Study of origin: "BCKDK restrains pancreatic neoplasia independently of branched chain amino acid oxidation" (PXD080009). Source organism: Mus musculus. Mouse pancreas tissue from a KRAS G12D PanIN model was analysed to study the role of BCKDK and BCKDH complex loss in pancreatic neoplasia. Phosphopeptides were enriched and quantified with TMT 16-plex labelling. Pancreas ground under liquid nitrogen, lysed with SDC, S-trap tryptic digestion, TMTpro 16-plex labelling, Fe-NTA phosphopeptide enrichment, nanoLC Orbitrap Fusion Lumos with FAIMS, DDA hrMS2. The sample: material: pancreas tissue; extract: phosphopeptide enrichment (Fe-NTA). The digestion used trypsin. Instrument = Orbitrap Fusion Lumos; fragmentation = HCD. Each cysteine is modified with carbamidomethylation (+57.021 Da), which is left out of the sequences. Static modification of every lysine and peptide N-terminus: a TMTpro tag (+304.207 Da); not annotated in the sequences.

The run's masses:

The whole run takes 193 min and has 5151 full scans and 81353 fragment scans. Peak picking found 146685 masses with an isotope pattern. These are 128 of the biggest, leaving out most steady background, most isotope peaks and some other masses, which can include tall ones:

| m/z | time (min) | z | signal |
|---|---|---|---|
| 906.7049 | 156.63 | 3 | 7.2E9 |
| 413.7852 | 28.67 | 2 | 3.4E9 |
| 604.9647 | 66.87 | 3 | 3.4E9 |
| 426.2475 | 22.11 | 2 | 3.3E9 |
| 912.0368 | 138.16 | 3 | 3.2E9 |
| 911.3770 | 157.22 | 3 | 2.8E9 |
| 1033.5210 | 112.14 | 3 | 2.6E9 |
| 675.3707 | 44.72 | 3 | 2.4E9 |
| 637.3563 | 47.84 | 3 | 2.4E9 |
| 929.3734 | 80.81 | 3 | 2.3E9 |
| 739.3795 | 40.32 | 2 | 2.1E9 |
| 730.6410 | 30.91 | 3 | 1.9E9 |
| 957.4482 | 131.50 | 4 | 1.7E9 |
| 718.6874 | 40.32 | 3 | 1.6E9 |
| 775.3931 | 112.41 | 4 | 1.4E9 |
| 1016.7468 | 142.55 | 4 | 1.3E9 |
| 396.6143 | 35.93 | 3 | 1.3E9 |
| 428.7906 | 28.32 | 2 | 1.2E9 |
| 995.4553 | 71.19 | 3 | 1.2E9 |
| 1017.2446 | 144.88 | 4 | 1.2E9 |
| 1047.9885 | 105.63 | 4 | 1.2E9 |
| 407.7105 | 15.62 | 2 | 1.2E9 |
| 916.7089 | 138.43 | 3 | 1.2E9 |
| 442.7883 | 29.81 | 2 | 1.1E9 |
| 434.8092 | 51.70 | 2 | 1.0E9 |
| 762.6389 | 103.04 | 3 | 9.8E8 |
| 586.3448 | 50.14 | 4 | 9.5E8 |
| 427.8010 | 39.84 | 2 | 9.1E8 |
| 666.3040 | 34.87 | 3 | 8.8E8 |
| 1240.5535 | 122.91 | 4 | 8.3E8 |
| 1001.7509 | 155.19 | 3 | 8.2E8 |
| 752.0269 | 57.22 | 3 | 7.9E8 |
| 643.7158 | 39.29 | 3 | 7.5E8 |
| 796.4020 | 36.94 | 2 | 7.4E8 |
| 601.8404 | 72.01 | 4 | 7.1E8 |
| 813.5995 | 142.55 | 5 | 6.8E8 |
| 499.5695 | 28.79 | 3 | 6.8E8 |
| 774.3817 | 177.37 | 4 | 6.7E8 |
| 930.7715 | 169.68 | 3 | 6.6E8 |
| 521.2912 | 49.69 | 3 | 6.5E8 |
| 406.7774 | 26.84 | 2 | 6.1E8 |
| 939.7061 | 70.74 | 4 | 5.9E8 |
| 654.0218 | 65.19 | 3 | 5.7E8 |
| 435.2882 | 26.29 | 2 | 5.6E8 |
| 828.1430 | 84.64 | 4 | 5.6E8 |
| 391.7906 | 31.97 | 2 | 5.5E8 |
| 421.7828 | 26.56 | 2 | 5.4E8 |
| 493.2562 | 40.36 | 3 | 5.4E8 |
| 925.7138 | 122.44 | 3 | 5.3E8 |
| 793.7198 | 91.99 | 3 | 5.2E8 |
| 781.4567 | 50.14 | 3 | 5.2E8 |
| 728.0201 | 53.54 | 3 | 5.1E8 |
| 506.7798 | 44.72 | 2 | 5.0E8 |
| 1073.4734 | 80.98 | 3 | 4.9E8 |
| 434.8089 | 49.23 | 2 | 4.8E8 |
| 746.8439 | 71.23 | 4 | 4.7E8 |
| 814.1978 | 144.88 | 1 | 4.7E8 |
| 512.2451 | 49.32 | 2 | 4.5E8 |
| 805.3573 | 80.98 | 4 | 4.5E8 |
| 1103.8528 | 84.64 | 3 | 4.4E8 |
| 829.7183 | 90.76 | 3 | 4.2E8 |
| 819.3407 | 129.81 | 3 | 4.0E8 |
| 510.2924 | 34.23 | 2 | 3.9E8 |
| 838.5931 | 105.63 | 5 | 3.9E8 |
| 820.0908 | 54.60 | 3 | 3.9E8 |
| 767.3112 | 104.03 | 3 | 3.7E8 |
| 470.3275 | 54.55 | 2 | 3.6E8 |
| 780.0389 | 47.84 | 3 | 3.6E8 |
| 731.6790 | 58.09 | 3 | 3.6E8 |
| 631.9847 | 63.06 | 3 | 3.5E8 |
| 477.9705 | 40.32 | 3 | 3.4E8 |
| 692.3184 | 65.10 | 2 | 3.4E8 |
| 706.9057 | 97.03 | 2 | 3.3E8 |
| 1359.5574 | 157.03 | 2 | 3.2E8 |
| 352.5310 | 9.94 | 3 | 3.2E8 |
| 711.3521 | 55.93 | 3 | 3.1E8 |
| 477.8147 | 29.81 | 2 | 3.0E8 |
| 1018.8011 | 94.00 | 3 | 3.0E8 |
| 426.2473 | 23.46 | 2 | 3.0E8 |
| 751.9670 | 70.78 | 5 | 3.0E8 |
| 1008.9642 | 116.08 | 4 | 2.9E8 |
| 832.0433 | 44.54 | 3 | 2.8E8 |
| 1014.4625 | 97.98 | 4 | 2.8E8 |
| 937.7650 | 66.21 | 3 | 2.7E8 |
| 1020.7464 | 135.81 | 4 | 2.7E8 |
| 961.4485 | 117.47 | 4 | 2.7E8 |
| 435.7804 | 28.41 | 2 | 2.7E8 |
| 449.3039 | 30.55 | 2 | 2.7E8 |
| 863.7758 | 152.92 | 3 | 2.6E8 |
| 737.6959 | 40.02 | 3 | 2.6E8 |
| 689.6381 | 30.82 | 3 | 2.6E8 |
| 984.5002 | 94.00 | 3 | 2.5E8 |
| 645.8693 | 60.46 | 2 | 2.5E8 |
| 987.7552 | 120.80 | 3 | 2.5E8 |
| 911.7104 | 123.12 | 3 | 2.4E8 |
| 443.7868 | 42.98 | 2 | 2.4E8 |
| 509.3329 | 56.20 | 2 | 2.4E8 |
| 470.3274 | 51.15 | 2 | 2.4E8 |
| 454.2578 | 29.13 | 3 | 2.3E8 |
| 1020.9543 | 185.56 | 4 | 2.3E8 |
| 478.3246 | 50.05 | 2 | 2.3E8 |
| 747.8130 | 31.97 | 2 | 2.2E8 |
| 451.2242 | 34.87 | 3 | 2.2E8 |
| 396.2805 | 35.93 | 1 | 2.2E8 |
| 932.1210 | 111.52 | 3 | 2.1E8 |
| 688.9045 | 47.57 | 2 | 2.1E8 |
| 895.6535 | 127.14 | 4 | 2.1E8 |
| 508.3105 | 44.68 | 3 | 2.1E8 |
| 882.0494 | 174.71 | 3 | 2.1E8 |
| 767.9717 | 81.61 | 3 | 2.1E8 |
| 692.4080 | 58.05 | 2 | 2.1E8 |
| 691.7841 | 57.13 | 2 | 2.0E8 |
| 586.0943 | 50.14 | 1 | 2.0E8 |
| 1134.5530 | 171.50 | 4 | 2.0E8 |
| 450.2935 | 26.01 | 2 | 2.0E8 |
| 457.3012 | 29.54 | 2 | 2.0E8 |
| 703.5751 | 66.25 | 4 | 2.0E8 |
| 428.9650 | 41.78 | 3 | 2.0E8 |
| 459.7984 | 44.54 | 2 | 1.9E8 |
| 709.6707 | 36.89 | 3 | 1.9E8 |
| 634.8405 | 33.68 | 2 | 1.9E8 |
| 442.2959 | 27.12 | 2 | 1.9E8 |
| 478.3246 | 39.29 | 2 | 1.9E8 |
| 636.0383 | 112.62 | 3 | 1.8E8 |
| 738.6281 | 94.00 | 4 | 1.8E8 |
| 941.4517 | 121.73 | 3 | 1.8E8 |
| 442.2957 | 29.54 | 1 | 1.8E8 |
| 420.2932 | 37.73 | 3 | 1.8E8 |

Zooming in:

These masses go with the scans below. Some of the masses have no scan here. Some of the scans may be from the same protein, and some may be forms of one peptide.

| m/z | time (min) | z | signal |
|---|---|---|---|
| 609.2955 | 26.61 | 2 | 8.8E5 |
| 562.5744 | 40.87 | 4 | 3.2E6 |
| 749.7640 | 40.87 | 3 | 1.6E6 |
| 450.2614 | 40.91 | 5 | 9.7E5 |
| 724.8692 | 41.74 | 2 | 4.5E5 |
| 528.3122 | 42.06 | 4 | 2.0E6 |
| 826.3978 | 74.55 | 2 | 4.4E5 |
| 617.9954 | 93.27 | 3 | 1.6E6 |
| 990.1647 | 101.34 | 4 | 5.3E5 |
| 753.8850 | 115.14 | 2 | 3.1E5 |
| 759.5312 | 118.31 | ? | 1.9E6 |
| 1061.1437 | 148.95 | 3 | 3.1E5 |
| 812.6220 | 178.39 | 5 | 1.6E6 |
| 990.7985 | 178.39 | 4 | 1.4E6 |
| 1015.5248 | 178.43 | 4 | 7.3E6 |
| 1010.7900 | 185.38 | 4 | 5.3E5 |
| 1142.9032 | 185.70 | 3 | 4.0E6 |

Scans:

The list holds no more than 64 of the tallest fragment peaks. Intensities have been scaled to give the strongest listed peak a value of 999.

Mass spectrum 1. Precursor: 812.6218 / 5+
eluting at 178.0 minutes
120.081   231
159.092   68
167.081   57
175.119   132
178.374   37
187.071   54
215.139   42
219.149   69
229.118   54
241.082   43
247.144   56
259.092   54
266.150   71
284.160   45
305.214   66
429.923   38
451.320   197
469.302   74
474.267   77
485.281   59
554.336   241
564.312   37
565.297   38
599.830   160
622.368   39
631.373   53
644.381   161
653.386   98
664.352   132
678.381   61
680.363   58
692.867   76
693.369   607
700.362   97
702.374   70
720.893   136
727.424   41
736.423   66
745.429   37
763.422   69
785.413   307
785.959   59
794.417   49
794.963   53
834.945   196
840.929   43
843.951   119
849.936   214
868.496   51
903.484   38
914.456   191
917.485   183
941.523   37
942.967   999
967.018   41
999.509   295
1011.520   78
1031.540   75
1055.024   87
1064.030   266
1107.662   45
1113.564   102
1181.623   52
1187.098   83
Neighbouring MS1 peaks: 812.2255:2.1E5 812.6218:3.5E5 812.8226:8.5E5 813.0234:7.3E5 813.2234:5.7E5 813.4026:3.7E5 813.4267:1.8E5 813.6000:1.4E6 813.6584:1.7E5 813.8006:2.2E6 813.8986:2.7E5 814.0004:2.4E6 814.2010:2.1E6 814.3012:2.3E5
Proposed peptide: AEKTS[Phospho]PTPSVFVELGEEELEAVTARPEAVER
Conf.: 0.85
Lower-ranked matches: AEKT[Phospho]SPTPSVFVELGEEELEAVTARPEAVER, 0.10
From: Bcl-2-like protein 13 (Bcl2l13, P59017)
Ion assignments under the best match:
m/z 120.08: Imm-F
m/z 175.12: y1
m/z 187.07: int. GE
m/z 219.15: int. VF-CO
m/z 229.12: int. VE
m/z 241.08: int. EE-H2O
m/z 247.14: int. VF
m/z 259.09: int. EE
m/z 266.15: int. PSV-H2O
m/z 284.16: int. PSV
m/z 305.21: cleaved tag
m/z 469.30: b3^2
m/z 474.27: y4
m/z 554.34: b5-H3PO4^2
m/z 564.31: y10^2
m/z 599.83: y11^2
m/z 653.39: b7-H3PO4^2
m/z 664.35: y12^2
m/z 693.37: b7-H2O^2
m/z 700.36: y6
m/z 702.37: b7^2
m/z 720.89: y13^2
m/z 745.43: b9-H3PO4^2
m/z 785.41: y14^2
m/z 794.42: b9^2
m/z 794.96: b10-H3PO4^2
m/z 834.95: b10-H2O^2
m/z 840.93: y15-H2O^2
m/z 843.95: b10^2
m/z 849.94: y15^2
m/z 868.50: b11-H3PO4^2
m/z 914.46: y16^2
m/z 917.49: b11^2
m/z 942.97: y17^2
m/z 967.02: b12^2
m/z 999.51: y18^2
m/z 1011.52: y9-NH3
m/z 1031.54: b13^2
m/z 1055.02: y19-H2O^2
m/z 1064.03: y19^2
m/z 1107.66: b5-H3PO4
m/z 1113.56: y20^2
m/z 1181.62: y11-NH3
m/z 1187.10: y21^2

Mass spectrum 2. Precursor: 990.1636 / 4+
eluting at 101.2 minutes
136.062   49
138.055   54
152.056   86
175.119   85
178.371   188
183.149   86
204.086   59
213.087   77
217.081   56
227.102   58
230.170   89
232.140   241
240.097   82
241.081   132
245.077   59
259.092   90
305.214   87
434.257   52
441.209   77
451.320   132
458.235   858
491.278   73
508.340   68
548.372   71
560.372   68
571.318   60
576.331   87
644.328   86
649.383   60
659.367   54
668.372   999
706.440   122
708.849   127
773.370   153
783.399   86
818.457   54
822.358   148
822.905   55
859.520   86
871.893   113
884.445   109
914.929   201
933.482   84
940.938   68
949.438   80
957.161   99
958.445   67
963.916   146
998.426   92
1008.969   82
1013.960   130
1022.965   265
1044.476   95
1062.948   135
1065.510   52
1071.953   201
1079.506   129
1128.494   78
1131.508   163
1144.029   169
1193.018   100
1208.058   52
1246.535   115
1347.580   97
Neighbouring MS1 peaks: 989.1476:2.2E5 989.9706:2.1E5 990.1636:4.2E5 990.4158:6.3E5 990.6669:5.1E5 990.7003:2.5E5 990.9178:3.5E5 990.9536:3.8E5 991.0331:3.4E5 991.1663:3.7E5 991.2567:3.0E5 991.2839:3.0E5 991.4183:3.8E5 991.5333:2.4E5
Proposed peptide: EAALEDRES[Phospho]EEVS[Phospho]DSELEQTDSCTDPLPEGR
Conf.: 0.65
Lower-ranked matches: EAALEDRES[Phospho]EEVSDS[Phospho]ELEQTDSCTDPLPEGR, 0.30
From: Poly(A)-specific ribonuclease PARN (Parn, Q8VDG3)
Ion assignments under the best match:
m/z 175.12: y1
m/z 213.09: int. DP
m/z 217.08: int. SE
m/z 227.10: int. PE
m/z 232.14: y2
m/z 241.08: int. EE-H2O
m/z 245.08: int. ED
m/z 259.09: int. EE
m/z 305.21: cleaved tag
m/z 434.26: b1
m/z 441.21: y4-NH3
m/z 458.24: y4
m/z 571.32: y5
m/z 576.33: b3
m/z 644.33: b9-H3PO4^2
m/z 668.37: y6
m/z 708.85: b10-H3PO4^2
m/z 773.37: b11-H3PO4^2
m/z 783.40: y7
m/z 818.46: b5
m/z 822.36: b11^2
m/z 822.91: b12-H3PO4^2
m/z 871.89: b12^2
m/z 884.45: y8
m/z 933.48: b6
m/z 963.92: b14-H3PO4^2
m/z 1044.48: y9
m/z 1071.95: b16-H3PO4^2
m/z 1128.49: b17-H3PO4^2
m/z 1131.51: y10
m/z 1193.02: b18-H3PO4^2
m/z 1246.54: y11
m/z 1347.58: y12

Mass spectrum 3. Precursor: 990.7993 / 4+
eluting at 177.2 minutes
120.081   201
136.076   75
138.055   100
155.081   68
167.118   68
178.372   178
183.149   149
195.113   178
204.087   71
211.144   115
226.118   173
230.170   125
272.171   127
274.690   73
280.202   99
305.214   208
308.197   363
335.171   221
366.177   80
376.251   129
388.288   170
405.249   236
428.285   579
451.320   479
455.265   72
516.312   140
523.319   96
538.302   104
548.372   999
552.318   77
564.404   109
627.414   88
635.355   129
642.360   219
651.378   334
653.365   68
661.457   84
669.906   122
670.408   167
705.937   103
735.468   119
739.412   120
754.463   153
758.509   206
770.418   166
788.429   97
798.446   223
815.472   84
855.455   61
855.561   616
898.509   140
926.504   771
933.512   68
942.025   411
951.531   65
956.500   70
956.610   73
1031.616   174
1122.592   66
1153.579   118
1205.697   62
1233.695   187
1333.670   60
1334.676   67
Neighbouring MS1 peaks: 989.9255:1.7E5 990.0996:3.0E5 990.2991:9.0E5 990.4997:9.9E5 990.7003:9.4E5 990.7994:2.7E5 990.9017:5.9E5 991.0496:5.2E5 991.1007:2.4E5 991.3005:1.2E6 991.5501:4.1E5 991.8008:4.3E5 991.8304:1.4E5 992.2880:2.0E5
Proposed peptide: AFQFQPPLPPGT[Phospho]PPPLPQGTPPPLFTPPLPK
Conf.: 0.60
Lower-ranked matches: AFQFQPPLPPGTPPPLPQGT[Phospho]PPPLFTPPLPK, 0.30
From: Zinc finger CCHC domain-containing protein 8 (Zcchc8, Q9CYA6)
Ion assignments under the best match:
m/z 120.08: Imm-F
m/z 155.08: int. PG
m/z 167.12: int. PP-CO
m/z 183.15: int. PL-CO
m/z 195.11: int. PP
m/z 211.14: int. PL
m/z 226.12: int. QP
m/z 274.69: y2^2
m/z 305.21: cleaved tag
m/z 308.20: int. PPL
m/z 376.25: b1
m/z 405.25: int. PPLP
m/z 428.29: y5^2
m/z 451.32: y1
m/z 455.27: int. PPLF
m/z 523.32: b2
m/z 548.37: y2
m/z 552.32: int. PPPLF
m/z 651.38: b3
m/z 653.37: int. PPPLFT
m/z 661.46: y3
m/z 705.94: y10^2
m/z 754.46: y11^2
m/z 758.51: y4
m/z 798.45: b4
m/z 855.56: y5
m/z 898.51: a5
m/z 926.50: b5
m/z 956.61: y6
m/z 1205.70: a8
m/z 1233.70: b8

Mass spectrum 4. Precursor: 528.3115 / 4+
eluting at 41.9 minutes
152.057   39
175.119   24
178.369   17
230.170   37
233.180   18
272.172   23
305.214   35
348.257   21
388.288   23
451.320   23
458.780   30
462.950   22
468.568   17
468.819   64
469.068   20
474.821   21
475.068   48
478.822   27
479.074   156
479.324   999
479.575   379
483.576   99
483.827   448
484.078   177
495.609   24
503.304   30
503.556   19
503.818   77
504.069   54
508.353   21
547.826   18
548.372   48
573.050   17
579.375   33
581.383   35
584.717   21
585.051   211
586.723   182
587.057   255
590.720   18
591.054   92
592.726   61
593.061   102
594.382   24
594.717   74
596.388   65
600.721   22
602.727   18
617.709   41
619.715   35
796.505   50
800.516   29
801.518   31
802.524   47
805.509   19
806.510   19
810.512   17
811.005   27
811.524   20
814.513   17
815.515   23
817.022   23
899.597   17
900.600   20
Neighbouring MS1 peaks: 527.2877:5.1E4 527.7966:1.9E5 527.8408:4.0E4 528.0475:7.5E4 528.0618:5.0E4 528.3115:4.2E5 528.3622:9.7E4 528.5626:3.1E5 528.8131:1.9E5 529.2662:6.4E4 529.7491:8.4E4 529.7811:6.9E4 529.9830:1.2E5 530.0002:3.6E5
Proposed peptide: not identified

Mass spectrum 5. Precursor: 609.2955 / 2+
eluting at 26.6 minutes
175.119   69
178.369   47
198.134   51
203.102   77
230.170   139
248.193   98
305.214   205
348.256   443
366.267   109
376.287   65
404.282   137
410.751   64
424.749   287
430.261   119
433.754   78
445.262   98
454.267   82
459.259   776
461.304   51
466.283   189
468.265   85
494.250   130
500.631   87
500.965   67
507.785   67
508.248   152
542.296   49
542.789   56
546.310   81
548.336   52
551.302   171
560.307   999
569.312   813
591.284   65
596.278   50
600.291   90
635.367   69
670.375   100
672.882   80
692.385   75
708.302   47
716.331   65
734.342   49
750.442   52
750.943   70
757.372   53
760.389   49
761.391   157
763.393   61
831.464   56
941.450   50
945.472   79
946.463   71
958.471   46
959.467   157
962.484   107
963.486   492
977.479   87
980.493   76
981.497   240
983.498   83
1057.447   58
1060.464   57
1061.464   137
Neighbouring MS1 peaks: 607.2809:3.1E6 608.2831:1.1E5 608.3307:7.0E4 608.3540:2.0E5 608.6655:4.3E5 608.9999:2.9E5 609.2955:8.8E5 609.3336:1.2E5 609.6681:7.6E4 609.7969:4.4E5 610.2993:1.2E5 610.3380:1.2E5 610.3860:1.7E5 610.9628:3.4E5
Proposed peptide: unknown

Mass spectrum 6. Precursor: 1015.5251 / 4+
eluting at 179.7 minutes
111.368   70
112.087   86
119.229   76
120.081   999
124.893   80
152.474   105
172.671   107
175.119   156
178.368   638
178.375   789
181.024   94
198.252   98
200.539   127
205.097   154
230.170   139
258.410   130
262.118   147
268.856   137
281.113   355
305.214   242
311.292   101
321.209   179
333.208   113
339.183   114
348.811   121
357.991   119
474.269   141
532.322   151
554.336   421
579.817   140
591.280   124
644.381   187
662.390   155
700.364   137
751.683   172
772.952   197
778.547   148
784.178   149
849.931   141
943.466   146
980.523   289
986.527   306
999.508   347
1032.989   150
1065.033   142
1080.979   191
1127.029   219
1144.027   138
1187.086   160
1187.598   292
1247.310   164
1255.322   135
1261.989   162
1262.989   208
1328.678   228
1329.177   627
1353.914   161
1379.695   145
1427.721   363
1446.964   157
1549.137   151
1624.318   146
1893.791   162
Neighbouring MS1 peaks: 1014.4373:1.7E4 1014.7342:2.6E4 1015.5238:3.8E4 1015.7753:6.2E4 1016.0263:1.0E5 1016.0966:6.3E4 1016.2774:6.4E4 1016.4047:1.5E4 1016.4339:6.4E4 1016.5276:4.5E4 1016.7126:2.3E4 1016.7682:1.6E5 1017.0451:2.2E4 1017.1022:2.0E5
The same neutral mass as scan 1, in a different charge state, but 2 min later. Shared peaks include that scan's y1, y4, y6, y15^2, y18^2 and y21^2.
Proposed peptide: AEKTS[Phospho]PTPSVFVELGEEELEAVTARPEAVER
Conf.: 0.85
From: Bcl-2-like protein 13 (Bcl2l13, P59017)
Ion assignments:
m/z 112.09: Imm-R-NH3
m/z 120.08: Imm-F
m/z 175.12: y1
m/z 305.21: cleaved tag
m/z 474.27: y4
m/z 554.34: b5-H3PO4^2
m/z 700.36: y6
m/z 849.93: y15^2
m/z 999.51: y18^2
m/z 1187.09: y21^2
m/z 1187.60: y21^2 13C
m/z 1328.68: y24^2
m/z 1329.18: y24^2 13C
m/z 1427.72: y26^2

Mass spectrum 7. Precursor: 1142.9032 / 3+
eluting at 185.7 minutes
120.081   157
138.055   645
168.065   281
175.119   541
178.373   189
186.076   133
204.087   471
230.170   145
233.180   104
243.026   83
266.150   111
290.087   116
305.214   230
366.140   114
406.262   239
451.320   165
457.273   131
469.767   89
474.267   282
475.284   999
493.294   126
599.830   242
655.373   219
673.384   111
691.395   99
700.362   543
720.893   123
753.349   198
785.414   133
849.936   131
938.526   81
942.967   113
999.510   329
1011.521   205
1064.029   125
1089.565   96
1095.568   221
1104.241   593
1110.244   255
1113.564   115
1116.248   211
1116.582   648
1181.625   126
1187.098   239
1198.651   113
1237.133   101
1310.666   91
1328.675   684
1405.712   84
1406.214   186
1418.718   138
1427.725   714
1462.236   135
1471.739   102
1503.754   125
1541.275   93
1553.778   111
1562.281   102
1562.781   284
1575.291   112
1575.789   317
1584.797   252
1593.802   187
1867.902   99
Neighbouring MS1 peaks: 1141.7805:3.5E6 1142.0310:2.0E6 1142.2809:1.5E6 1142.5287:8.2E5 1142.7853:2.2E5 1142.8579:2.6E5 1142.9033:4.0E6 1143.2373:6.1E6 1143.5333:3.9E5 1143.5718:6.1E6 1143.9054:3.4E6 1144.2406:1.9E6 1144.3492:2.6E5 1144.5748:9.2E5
Proposed peptide: TSPT[Phospho]PSVFVELGEEELEAVTARPEAVER
Conf.: 0.45
Lower-ranked matches: TS[Phospho]PTPSVFVELGEEELEAVTARPEAVER, 0.35; TSPTPS[Phospho]VFVELGEEELEAVTARPEAVER, 0.15
From: Bcl-2-like protein 13 (Bcl2l13, P59017)
Ion assignments under the best match:
m/z 120.08: Imm-F
m/z 175.12: y1
m/z 305.21: cleaved tag
m/z 406.26: b1
m/z 474.27: y4
m/z 475.28: b2-H2O
m/z 493.29: b2
m/z 599.83: y11^2
m/z 673.38: b4-H3PO4
m/z 700.36: y6
m/z 720.89: y13^2
m/z 753.35: b4-H2O
m/z 785.41: y14^2
m/z 849.94: y15^2
m/z 942.97: y17^2
m/z 999.51: y18^2
m/z 1011.52: y9-NH3
m/z 1064.03: y19^2
m/z 1110.24: parent-H3PO4^3
m/z 1113.56: y20^2
m/z 1181.63: y11-NH3
m/z 1187.10: y21^2
m/z 1198.65: y11
m/z 1310.67: y12-NH3
m/z 1328.68: y24^2
m/z 1418.72: y26-H3PO4^2
m/z 1462.24: y27-H3PO4^2
m/z 1562.28: b26^2
m/z 1562.78: b26^2 13C
m/z 1867.90: y17-NH3

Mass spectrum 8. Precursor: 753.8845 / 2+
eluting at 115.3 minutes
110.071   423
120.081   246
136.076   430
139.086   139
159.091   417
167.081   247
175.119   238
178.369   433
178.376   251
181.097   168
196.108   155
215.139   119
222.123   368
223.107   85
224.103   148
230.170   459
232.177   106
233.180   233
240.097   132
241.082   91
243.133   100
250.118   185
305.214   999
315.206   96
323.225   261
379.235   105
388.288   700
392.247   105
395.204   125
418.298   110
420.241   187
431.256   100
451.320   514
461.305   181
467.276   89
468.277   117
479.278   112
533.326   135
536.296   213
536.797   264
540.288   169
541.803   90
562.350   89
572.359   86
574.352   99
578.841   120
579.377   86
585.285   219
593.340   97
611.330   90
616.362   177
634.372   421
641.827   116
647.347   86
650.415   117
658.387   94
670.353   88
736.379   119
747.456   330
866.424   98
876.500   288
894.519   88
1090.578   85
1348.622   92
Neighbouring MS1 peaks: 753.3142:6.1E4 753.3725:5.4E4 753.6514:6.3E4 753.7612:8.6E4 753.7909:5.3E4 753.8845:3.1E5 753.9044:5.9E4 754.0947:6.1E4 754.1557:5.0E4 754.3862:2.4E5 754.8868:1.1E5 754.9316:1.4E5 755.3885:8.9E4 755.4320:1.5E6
Proposed peptide: DLTLEQAYSY
Conf.: 0.45
From: Tryptophan--tRNA ligase, cytoplasmic (Wars1, P32921), if the peptide is right
Ion assignments:
m/z 136.08: Imm-Y
m/z 305.21: cleaved tag
m/z 392.25: a1
m/z 420.24: b1
m/z 533.33: b2
m/z 616.36: b3-H2O
m/z 634.37: b3
m/z 747.46: b4
m/z 876.50: b5

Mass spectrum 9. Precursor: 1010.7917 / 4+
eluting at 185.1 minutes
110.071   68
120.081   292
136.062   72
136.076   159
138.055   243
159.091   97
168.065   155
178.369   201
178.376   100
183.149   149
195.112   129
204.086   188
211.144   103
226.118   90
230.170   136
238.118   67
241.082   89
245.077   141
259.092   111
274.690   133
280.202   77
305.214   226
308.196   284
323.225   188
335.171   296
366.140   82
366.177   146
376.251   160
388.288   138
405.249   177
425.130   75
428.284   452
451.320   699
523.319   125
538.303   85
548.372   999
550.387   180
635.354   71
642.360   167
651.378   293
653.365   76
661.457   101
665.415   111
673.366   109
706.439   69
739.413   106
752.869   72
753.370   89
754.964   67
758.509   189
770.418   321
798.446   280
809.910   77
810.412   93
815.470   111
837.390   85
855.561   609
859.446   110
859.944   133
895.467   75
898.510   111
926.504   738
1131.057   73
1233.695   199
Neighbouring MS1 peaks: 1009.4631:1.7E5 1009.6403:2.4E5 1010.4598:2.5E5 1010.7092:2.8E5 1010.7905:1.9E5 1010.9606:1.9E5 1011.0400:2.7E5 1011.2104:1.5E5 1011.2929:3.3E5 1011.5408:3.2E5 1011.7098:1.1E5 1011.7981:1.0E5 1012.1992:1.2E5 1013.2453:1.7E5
Proposed peptide: AFQFQPPLPPGT[Phospho]PPPLPQGT[Phospho]PPPLFTPPLPK
Conf.: 0.70
Lower-ranked matches: AFQFQPPLPPGTPPPLPQGT[Phospho]PPPLFT[Phospho]PPLPK, 0.10; AFQFQPPLPPGT[Phospho]PPPLPQGTPPPLFT[Phospho]PPLPK, 0.10
From: Zinc finger CCHC domain-containing protein 8 (Zcchc8, Q9CYA6)
Ion assignments under the best match:
m/z 120.08: Imm-F
m/z 183.15: int. PL-CO
m/z 195.11: int. PP
m/z 211.14: int. PL
m/z 226.12: int. QP
m/z 274.69: y2^2
m/z 305.21: cleaved tag
m/z 308.20: int. PPL
m/z 376.25: b1
m/z 405.25: int. PPLP
m/z 428.28: y5^2
m/z 451.32: y1
m/z 523.32: b2
m/z 548.37: y2
m/z 651.38: b3
m/z 653.37: int. PPPLFT
m/z 661.46: y3
m/z 758.51: y4
m/z 798.45: b4
m/z 855.56: y5
m/z 898.51: a5
m/z 926.50: b5
m/z 1233.70: b8

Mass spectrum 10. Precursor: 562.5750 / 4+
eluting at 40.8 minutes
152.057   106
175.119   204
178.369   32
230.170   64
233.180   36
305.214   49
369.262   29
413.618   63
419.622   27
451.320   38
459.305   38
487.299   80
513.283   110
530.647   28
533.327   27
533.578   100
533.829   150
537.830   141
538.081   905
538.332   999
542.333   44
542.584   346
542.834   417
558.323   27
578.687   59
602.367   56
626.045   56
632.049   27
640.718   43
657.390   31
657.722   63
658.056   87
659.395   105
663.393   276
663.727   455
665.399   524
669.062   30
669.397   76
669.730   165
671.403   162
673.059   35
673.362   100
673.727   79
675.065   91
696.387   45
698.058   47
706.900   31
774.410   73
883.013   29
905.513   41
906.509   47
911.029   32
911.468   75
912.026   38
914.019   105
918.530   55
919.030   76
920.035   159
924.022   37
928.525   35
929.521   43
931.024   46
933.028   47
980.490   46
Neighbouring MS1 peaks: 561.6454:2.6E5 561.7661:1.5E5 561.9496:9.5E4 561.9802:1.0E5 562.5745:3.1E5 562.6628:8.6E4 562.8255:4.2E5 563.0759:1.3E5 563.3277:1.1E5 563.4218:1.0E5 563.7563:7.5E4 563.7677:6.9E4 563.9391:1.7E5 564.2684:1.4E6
Proposed peptide: KKS[Phospho]HTGEAAAVR
Conf.: 0.98
From: Bcl-2-like protein 13 (Bcl2l13, P59017)
Ion assignments:
m/z 175.12: y1
m/z 305.21: cleaved tag
m/z 369.26: b1^2
m/z 487.30: y5
m/z 538.08: parent-H3PO4^4
m/z 538.33: parent-H3PO4^4 13C
m/z 558.32: parent-NH3^4
m/z 673.36: y7
m/z 706.90: y11-H3PO4^2
m/z 774.41: y8
m/z 911.47: y9
m/z 980.49: y10-H3PO4

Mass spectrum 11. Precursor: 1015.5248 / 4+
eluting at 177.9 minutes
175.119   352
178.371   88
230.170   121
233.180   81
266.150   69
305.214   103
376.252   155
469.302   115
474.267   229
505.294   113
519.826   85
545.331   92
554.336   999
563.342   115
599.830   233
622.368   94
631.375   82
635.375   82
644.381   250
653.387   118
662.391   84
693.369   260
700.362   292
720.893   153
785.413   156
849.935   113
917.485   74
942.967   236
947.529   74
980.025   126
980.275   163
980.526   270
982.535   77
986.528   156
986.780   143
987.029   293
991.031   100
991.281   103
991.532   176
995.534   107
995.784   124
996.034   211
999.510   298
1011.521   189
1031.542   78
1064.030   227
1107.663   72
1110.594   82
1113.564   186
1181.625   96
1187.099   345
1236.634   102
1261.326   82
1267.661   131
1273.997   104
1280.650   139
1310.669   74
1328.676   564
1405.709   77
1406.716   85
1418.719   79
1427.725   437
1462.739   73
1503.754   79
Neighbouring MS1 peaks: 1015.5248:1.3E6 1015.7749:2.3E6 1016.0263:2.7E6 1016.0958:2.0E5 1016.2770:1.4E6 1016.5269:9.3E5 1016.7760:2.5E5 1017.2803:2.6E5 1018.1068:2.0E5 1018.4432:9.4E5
Same precursor as scan 6, but 2 min earlier. Recurring here: that scan's y1, y4, y6, y15^2, y18^2, y21^2, y24^2 and y26^2.
Proposed peptide: AEKTS[Phospho]PTPSVFVELGEEELEAVTARPEAVER
Conf.: 0.80
Lower-ranked matches: AEKTSPT[Phospho]PSVFVELGEEELEAVTARPEAVER, 0.15
From: Bcl-2-like protein 13 (Bcl2l13, P59017)
Ion assignments under the best match:
m/z 175.12: y1
m/z 305.21: cleaved tag
m/z 376.25: b1
m/z 469.30: b3^2
m/z 474.27: y4
m/z 505.29: b2
m/z 519.83: b4^2
m/z 554.34: b5-H3PO4^2
m/z 599.83: y11^2
m/z 653.39: b7-H3PO4^2
m/z 693.37: b7-H2O^2
m/z 700.36: y6
m/z 720.89: y13^2
m/z 785.41: y14^2
m/z 849.94: y15^2
m/z 917.49: b11^2
m/z 942.97: y17^2
m/z 991.03: parent-H3PO4^4
m/z 991.28: parent-H3PO4^4 13C
m/z 991.53: parent-H3PO4^4 13C2
m/z 999.51: y18^2
m/z 1011.52: y9-NH3
m/z 1031.54: b13^2
m/z 1064.03: y19^2
m/z 1107.66: b5-H3PO4
m/z 1110.59: y10-NH3
m/z 1113.56: y20^2
m/z 1181.63: y11-NH3
m/z 1187.10: y21^2
m/z 1236.63: y22^2
m/z 1310.67: y12-NH3
m/z 1328.68: y24^2
m/z 1418.72: y26-H2O^2
m/z 1427.73: y26^2

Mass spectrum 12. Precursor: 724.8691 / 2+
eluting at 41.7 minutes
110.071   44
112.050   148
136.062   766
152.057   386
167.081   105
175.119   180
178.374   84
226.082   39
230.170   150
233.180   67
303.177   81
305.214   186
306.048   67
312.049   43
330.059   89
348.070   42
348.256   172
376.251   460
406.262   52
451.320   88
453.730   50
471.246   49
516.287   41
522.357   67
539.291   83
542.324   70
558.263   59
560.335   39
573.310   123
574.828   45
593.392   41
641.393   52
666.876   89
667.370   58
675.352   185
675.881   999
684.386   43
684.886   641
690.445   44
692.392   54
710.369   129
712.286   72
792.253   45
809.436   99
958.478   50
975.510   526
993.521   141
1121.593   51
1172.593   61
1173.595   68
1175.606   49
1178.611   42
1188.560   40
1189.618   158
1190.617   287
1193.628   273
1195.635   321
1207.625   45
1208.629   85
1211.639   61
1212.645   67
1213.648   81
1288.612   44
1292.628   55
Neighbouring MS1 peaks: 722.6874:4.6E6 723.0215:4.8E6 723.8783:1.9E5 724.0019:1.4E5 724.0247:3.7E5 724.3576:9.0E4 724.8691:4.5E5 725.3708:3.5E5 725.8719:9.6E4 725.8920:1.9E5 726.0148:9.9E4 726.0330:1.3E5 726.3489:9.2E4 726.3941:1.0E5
Proposed peptide: APS[Phospho]VHGGAGGVR
Conf.: 0.99
From: Keratin, type I cytoskeletal 23 (Krt23, Q99PS0) (or a close relative), a common contaminant
Ion assignments:
m/z 110.07: Imm-H
m/z 175.12: y1
m/z 305.21: cleaved tag
m/z 348.26: a1
m/z 376.25: b1
m/z 516.29: y6
m/z 539.29: b10-H3PO4^2
m/z 542.32: b3-H3PO4
m/z 573.31: y7
m/z 641.39: b4-H3PO4
m/z 675.88: parent-H3PO4^2
m/z 710.37: y8
m/z 809.44: y9
m/z 975.51: y11-H3PO4

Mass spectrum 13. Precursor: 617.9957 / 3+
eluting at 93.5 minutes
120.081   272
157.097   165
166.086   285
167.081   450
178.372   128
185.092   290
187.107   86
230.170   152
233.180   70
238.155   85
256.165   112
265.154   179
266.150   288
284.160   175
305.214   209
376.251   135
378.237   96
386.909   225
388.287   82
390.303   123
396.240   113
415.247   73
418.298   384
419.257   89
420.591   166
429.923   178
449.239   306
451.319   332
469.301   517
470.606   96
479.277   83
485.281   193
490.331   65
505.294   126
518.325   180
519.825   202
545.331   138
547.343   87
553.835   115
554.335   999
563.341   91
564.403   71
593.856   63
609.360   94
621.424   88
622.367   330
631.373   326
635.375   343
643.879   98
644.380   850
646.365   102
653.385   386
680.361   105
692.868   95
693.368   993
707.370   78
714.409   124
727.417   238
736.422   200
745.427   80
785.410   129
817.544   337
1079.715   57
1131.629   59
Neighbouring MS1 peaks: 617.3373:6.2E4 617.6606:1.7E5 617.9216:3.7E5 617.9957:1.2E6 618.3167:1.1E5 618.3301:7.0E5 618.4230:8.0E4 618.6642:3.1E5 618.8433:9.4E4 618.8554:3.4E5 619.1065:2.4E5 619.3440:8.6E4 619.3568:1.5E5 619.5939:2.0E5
Proposed peptide: AEKTS[Phospho]PTPSVF
Conf.: 0.75
Lower-ranked matches: AEKTSPT[Phospho]PSVF, 0.20
From: Bcl-2-like protein 13 (Bcl2l13, P59017)
Ion assignments under the best match:
m/z 120.08: Imm-F
m/z 166.09: y1
m/z 265.15: y2
m/z 266.15: int. PSV-H2O
m/z 284.16: int. PSV
m/z 305.21: cleaved tag
m/z 376.25: b1
m/z 449.24: y4
m/z 469.30: b3^2
m/z 505.29: b2
m/z 519.83: b4^2
m/z 554.34: b5-H3PO4^2
m/z 653.39: b7-H3PO4^2
m/z 693.37: b7-H2O^2
m/z 745.43: b9-H3PO4^2
m/z 785.41: b9-H2O^2

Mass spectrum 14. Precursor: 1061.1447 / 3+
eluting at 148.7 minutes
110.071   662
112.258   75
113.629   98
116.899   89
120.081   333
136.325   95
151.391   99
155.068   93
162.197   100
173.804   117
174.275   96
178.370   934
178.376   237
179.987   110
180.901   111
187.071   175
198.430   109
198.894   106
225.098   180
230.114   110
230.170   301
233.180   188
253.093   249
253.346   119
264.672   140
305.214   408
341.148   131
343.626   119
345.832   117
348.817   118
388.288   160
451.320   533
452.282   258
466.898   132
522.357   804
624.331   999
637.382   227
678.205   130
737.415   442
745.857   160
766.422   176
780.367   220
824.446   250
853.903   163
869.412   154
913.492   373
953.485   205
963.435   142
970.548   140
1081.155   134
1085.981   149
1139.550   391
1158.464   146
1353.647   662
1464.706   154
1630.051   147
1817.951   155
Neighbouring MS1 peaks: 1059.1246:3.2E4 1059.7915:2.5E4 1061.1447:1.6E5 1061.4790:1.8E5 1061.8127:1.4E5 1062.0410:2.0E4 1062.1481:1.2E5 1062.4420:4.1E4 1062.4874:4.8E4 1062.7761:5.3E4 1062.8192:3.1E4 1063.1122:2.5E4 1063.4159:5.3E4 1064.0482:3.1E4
Proposed peptide: FGDISEGEVDHS[Phospho]FFDSDFEDAK
Conf.: 0.95
From: Cilia- and flagella-associated protein 97 (Cfap97, Q6ZPR1)
Ion assignments:
m/z 110.07: Imm-H
m/z 120.08: Imm-F
m/z 187.07: int. EG
m/z 225.10: int. DH-CO
m/z 253.09: int. DH
m/z 305.21: cleaved tag
m/z 451.32: y1
m/z 452.28: b1
m/z 522.36: y2
m/z 624.33: b3
m/z 637.38: y3
m/z 737.42: b4
m/z 745.86: b11^2
m/z 766.42: y4
m/z 780.37: b12-H3PO4^2
m/z 824.45: b5
m/z 853.90: b13-H3PO4^2
m/z 913.49: y5
m/z 953.49: b6
m/z 1085.98: b17-H3PO4^2
m/z 1139.55: b8
m/z 1353.65: b10

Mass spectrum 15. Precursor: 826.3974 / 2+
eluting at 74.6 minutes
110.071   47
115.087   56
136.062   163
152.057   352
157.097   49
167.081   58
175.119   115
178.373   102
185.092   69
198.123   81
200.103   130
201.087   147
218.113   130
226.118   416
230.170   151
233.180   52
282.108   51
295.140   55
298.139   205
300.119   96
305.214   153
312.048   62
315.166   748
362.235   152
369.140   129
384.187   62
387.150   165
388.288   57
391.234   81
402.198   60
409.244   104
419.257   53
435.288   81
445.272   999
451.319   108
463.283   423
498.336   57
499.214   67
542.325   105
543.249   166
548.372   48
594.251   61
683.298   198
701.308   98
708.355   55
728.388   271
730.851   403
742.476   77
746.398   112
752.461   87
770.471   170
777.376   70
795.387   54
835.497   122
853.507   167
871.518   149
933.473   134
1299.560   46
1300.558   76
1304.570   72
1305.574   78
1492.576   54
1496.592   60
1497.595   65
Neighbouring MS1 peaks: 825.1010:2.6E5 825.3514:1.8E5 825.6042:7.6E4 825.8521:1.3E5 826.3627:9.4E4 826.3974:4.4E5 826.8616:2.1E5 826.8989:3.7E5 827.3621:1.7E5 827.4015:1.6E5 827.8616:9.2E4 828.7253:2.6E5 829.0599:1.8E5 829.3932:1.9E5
Proposed peptide: GTPPLTPSDS[Phospho]PQA
Conf.: 0.65
Lower-ranked matches: GTPPLT[Phospho]PSDSPQA, 0.20; GTPPLTPS[Phospho]DSPQA, 0.10
From: Zinc finger CCHC domain-containing protein 8 (Zcchc8, Q9CYA6)
Ion assignments under the best match:
m/z 157.10: int. PS-CO
m/z 167.08: int. PS-H2O
m/z 185.09: int. PS
m/z 198.12: int. PQ-CO
m/z 200.10: y2-H2O
m/z 201.09: y2-NH3
m/z 218.11: y2
m/z 226.12: int. PQ
m/z 282.11: int. PSD-H2O
m/z 298.14: y3-NH3
m/z 300.12: int. PSD
m/z 305.21: cleaved tag
m/z 315.17: y3
m/z 362.24: b1
m/z 384.19: y4-H3PO4
m/z 409.24: int. TPPL
m/z 435.29: a2
m/z 445.27: b2-H2O
m/z 463.28: b2
m/z 499.21: y5-H3PO4
m/z 542.33: b3-H2O
m/z 683.30: y7-H3PO4
m/z 742.48: a5
m/z 752.46: b5-H2O
m/z 770.47: b5
m/z 853.51: b6-H2O
m/z 871.52: b6

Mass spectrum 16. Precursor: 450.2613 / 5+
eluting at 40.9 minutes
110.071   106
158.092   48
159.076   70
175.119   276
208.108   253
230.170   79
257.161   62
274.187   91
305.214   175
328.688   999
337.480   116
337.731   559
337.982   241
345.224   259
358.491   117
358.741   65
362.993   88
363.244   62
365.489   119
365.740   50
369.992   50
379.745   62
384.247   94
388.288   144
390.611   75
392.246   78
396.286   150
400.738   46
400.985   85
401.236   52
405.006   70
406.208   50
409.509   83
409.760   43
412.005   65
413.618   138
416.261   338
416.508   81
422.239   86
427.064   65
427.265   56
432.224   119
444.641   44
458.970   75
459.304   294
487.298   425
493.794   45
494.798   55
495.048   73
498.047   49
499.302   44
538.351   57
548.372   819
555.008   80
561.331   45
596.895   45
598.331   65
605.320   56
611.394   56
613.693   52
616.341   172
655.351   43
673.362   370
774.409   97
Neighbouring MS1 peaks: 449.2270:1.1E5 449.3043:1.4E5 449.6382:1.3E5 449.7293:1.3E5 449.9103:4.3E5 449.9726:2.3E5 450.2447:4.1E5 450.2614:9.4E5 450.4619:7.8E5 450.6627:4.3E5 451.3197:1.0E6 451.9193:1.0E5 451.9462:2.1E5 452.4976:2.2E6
The same neutral mass as scan 10, in a different charge state and at about the same time. Shared peaks include scan 10's y1, y5, y7 and y8.
Proposed peptide: KKS[Phospho]HTGEAAAVR
Conf.: 0.95
From: Bcl-2-like protein 13 (Bcl2l13, P59017)
Ion assignments:
m/z 110.07: Imm-H
m/z 158.09: y1-NH3
m/z 175.12: y1
m/z 257.16: y2-NH3
m/z 274.19: y2
m/z 305.21: cleaved tag
m/z 345.22: y3
m/z 390.61: b2^3
m/z 416.26: y4
m/z 487.30: y5
m/z 598.33: y6-H2O
m/z 616.34: y6
m/z 655.35: y7-H2O
m/z 673.36: y7
m/z 774.41: y8

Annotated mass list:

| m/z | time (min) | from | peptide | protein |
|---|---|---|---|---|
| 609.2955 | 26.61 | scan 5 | no label | - |
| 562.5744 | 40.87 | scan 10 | KKS[Phospho]HTGEAAAVR | Bcl2l13 |
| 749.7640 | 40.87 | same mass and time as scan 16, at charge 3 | KKS[Phospho]HTGEAAAVR | Bcl2l13 |
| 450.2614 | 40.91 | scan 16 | KKS[Phospho]HTGEAAAVR | Bcl2l13 |
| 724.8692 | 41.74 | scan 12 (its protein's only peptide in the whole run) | APS[Phospho]VHGGAGGVR | Krt23 (or a close relative), a contaminant (rests on one peptide) |
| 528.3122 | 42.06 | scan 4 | no label | - |
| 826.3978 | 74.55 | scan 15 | GTPPLTPSDS[Phospho]PQA (site uncertain) | Zcchc8 |
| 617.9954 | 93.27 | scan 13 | AEKTS[Phospho]PTPSVF (site uncertain) | Bcl2l13 |
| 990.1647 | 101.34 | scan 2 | EAALEDRES[Phospho]EEVS[Phospho]DSELEQTDSCTDPLPEGR (site uncertain) | Parn |
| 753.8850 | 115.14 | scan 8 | DLTLEQAYSY (only a guess) | Wars1, if the peptide is right |
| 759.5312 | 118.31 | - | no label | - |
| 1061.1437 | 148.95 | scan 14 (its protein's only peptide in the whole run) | FGDISEGEVDHS[Phospho]FFDSDFEDAK | Cfap97 (rests on one peptide) |
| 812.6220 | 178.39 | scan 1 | AEKTS[Phospho]PTPSVFVELGEEELEAVTARPEAVER (site uncertain) | Bcl2l13 |
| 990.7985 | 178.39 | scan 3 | AFQFQPPLPPGT[Phospho]PPPLPQGTPPPLFTPPLPK (site uncertain) | Zcchc8 |
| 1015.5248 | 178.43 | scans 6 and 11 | AEKTS[Phospho]PTPSVFVELGEEELEAVTARPEAVER | Bcl2l13 |
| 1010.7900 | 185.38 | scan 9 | AFQFQPPLPPGT[Phospho]PPPLPQGT[Phospho]PPPLFTPPLPK (site uncertain) | Zcchc8 |
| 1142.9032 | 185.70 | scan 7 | TSPT[Phospho]PSVFVELGEEELEAVTARPEAVER (site uncertain) | Bcl2l13 |

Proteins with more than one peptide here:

- Scans 1, 6, 7, 10, 11, 13 and 16: 4 peptides of Bcl-2-like protein 13 (Bcl2l13, P59017). These scans cover residues 339-369 and 385-396 of its 434 residues.
- Scans 3, 9 and 15: 2 peptides of Zinc finger CCHC domain-containing protein 8 (Zcchc8, Q9CYA6). These scans cover residues 463-506 of its 709 residues.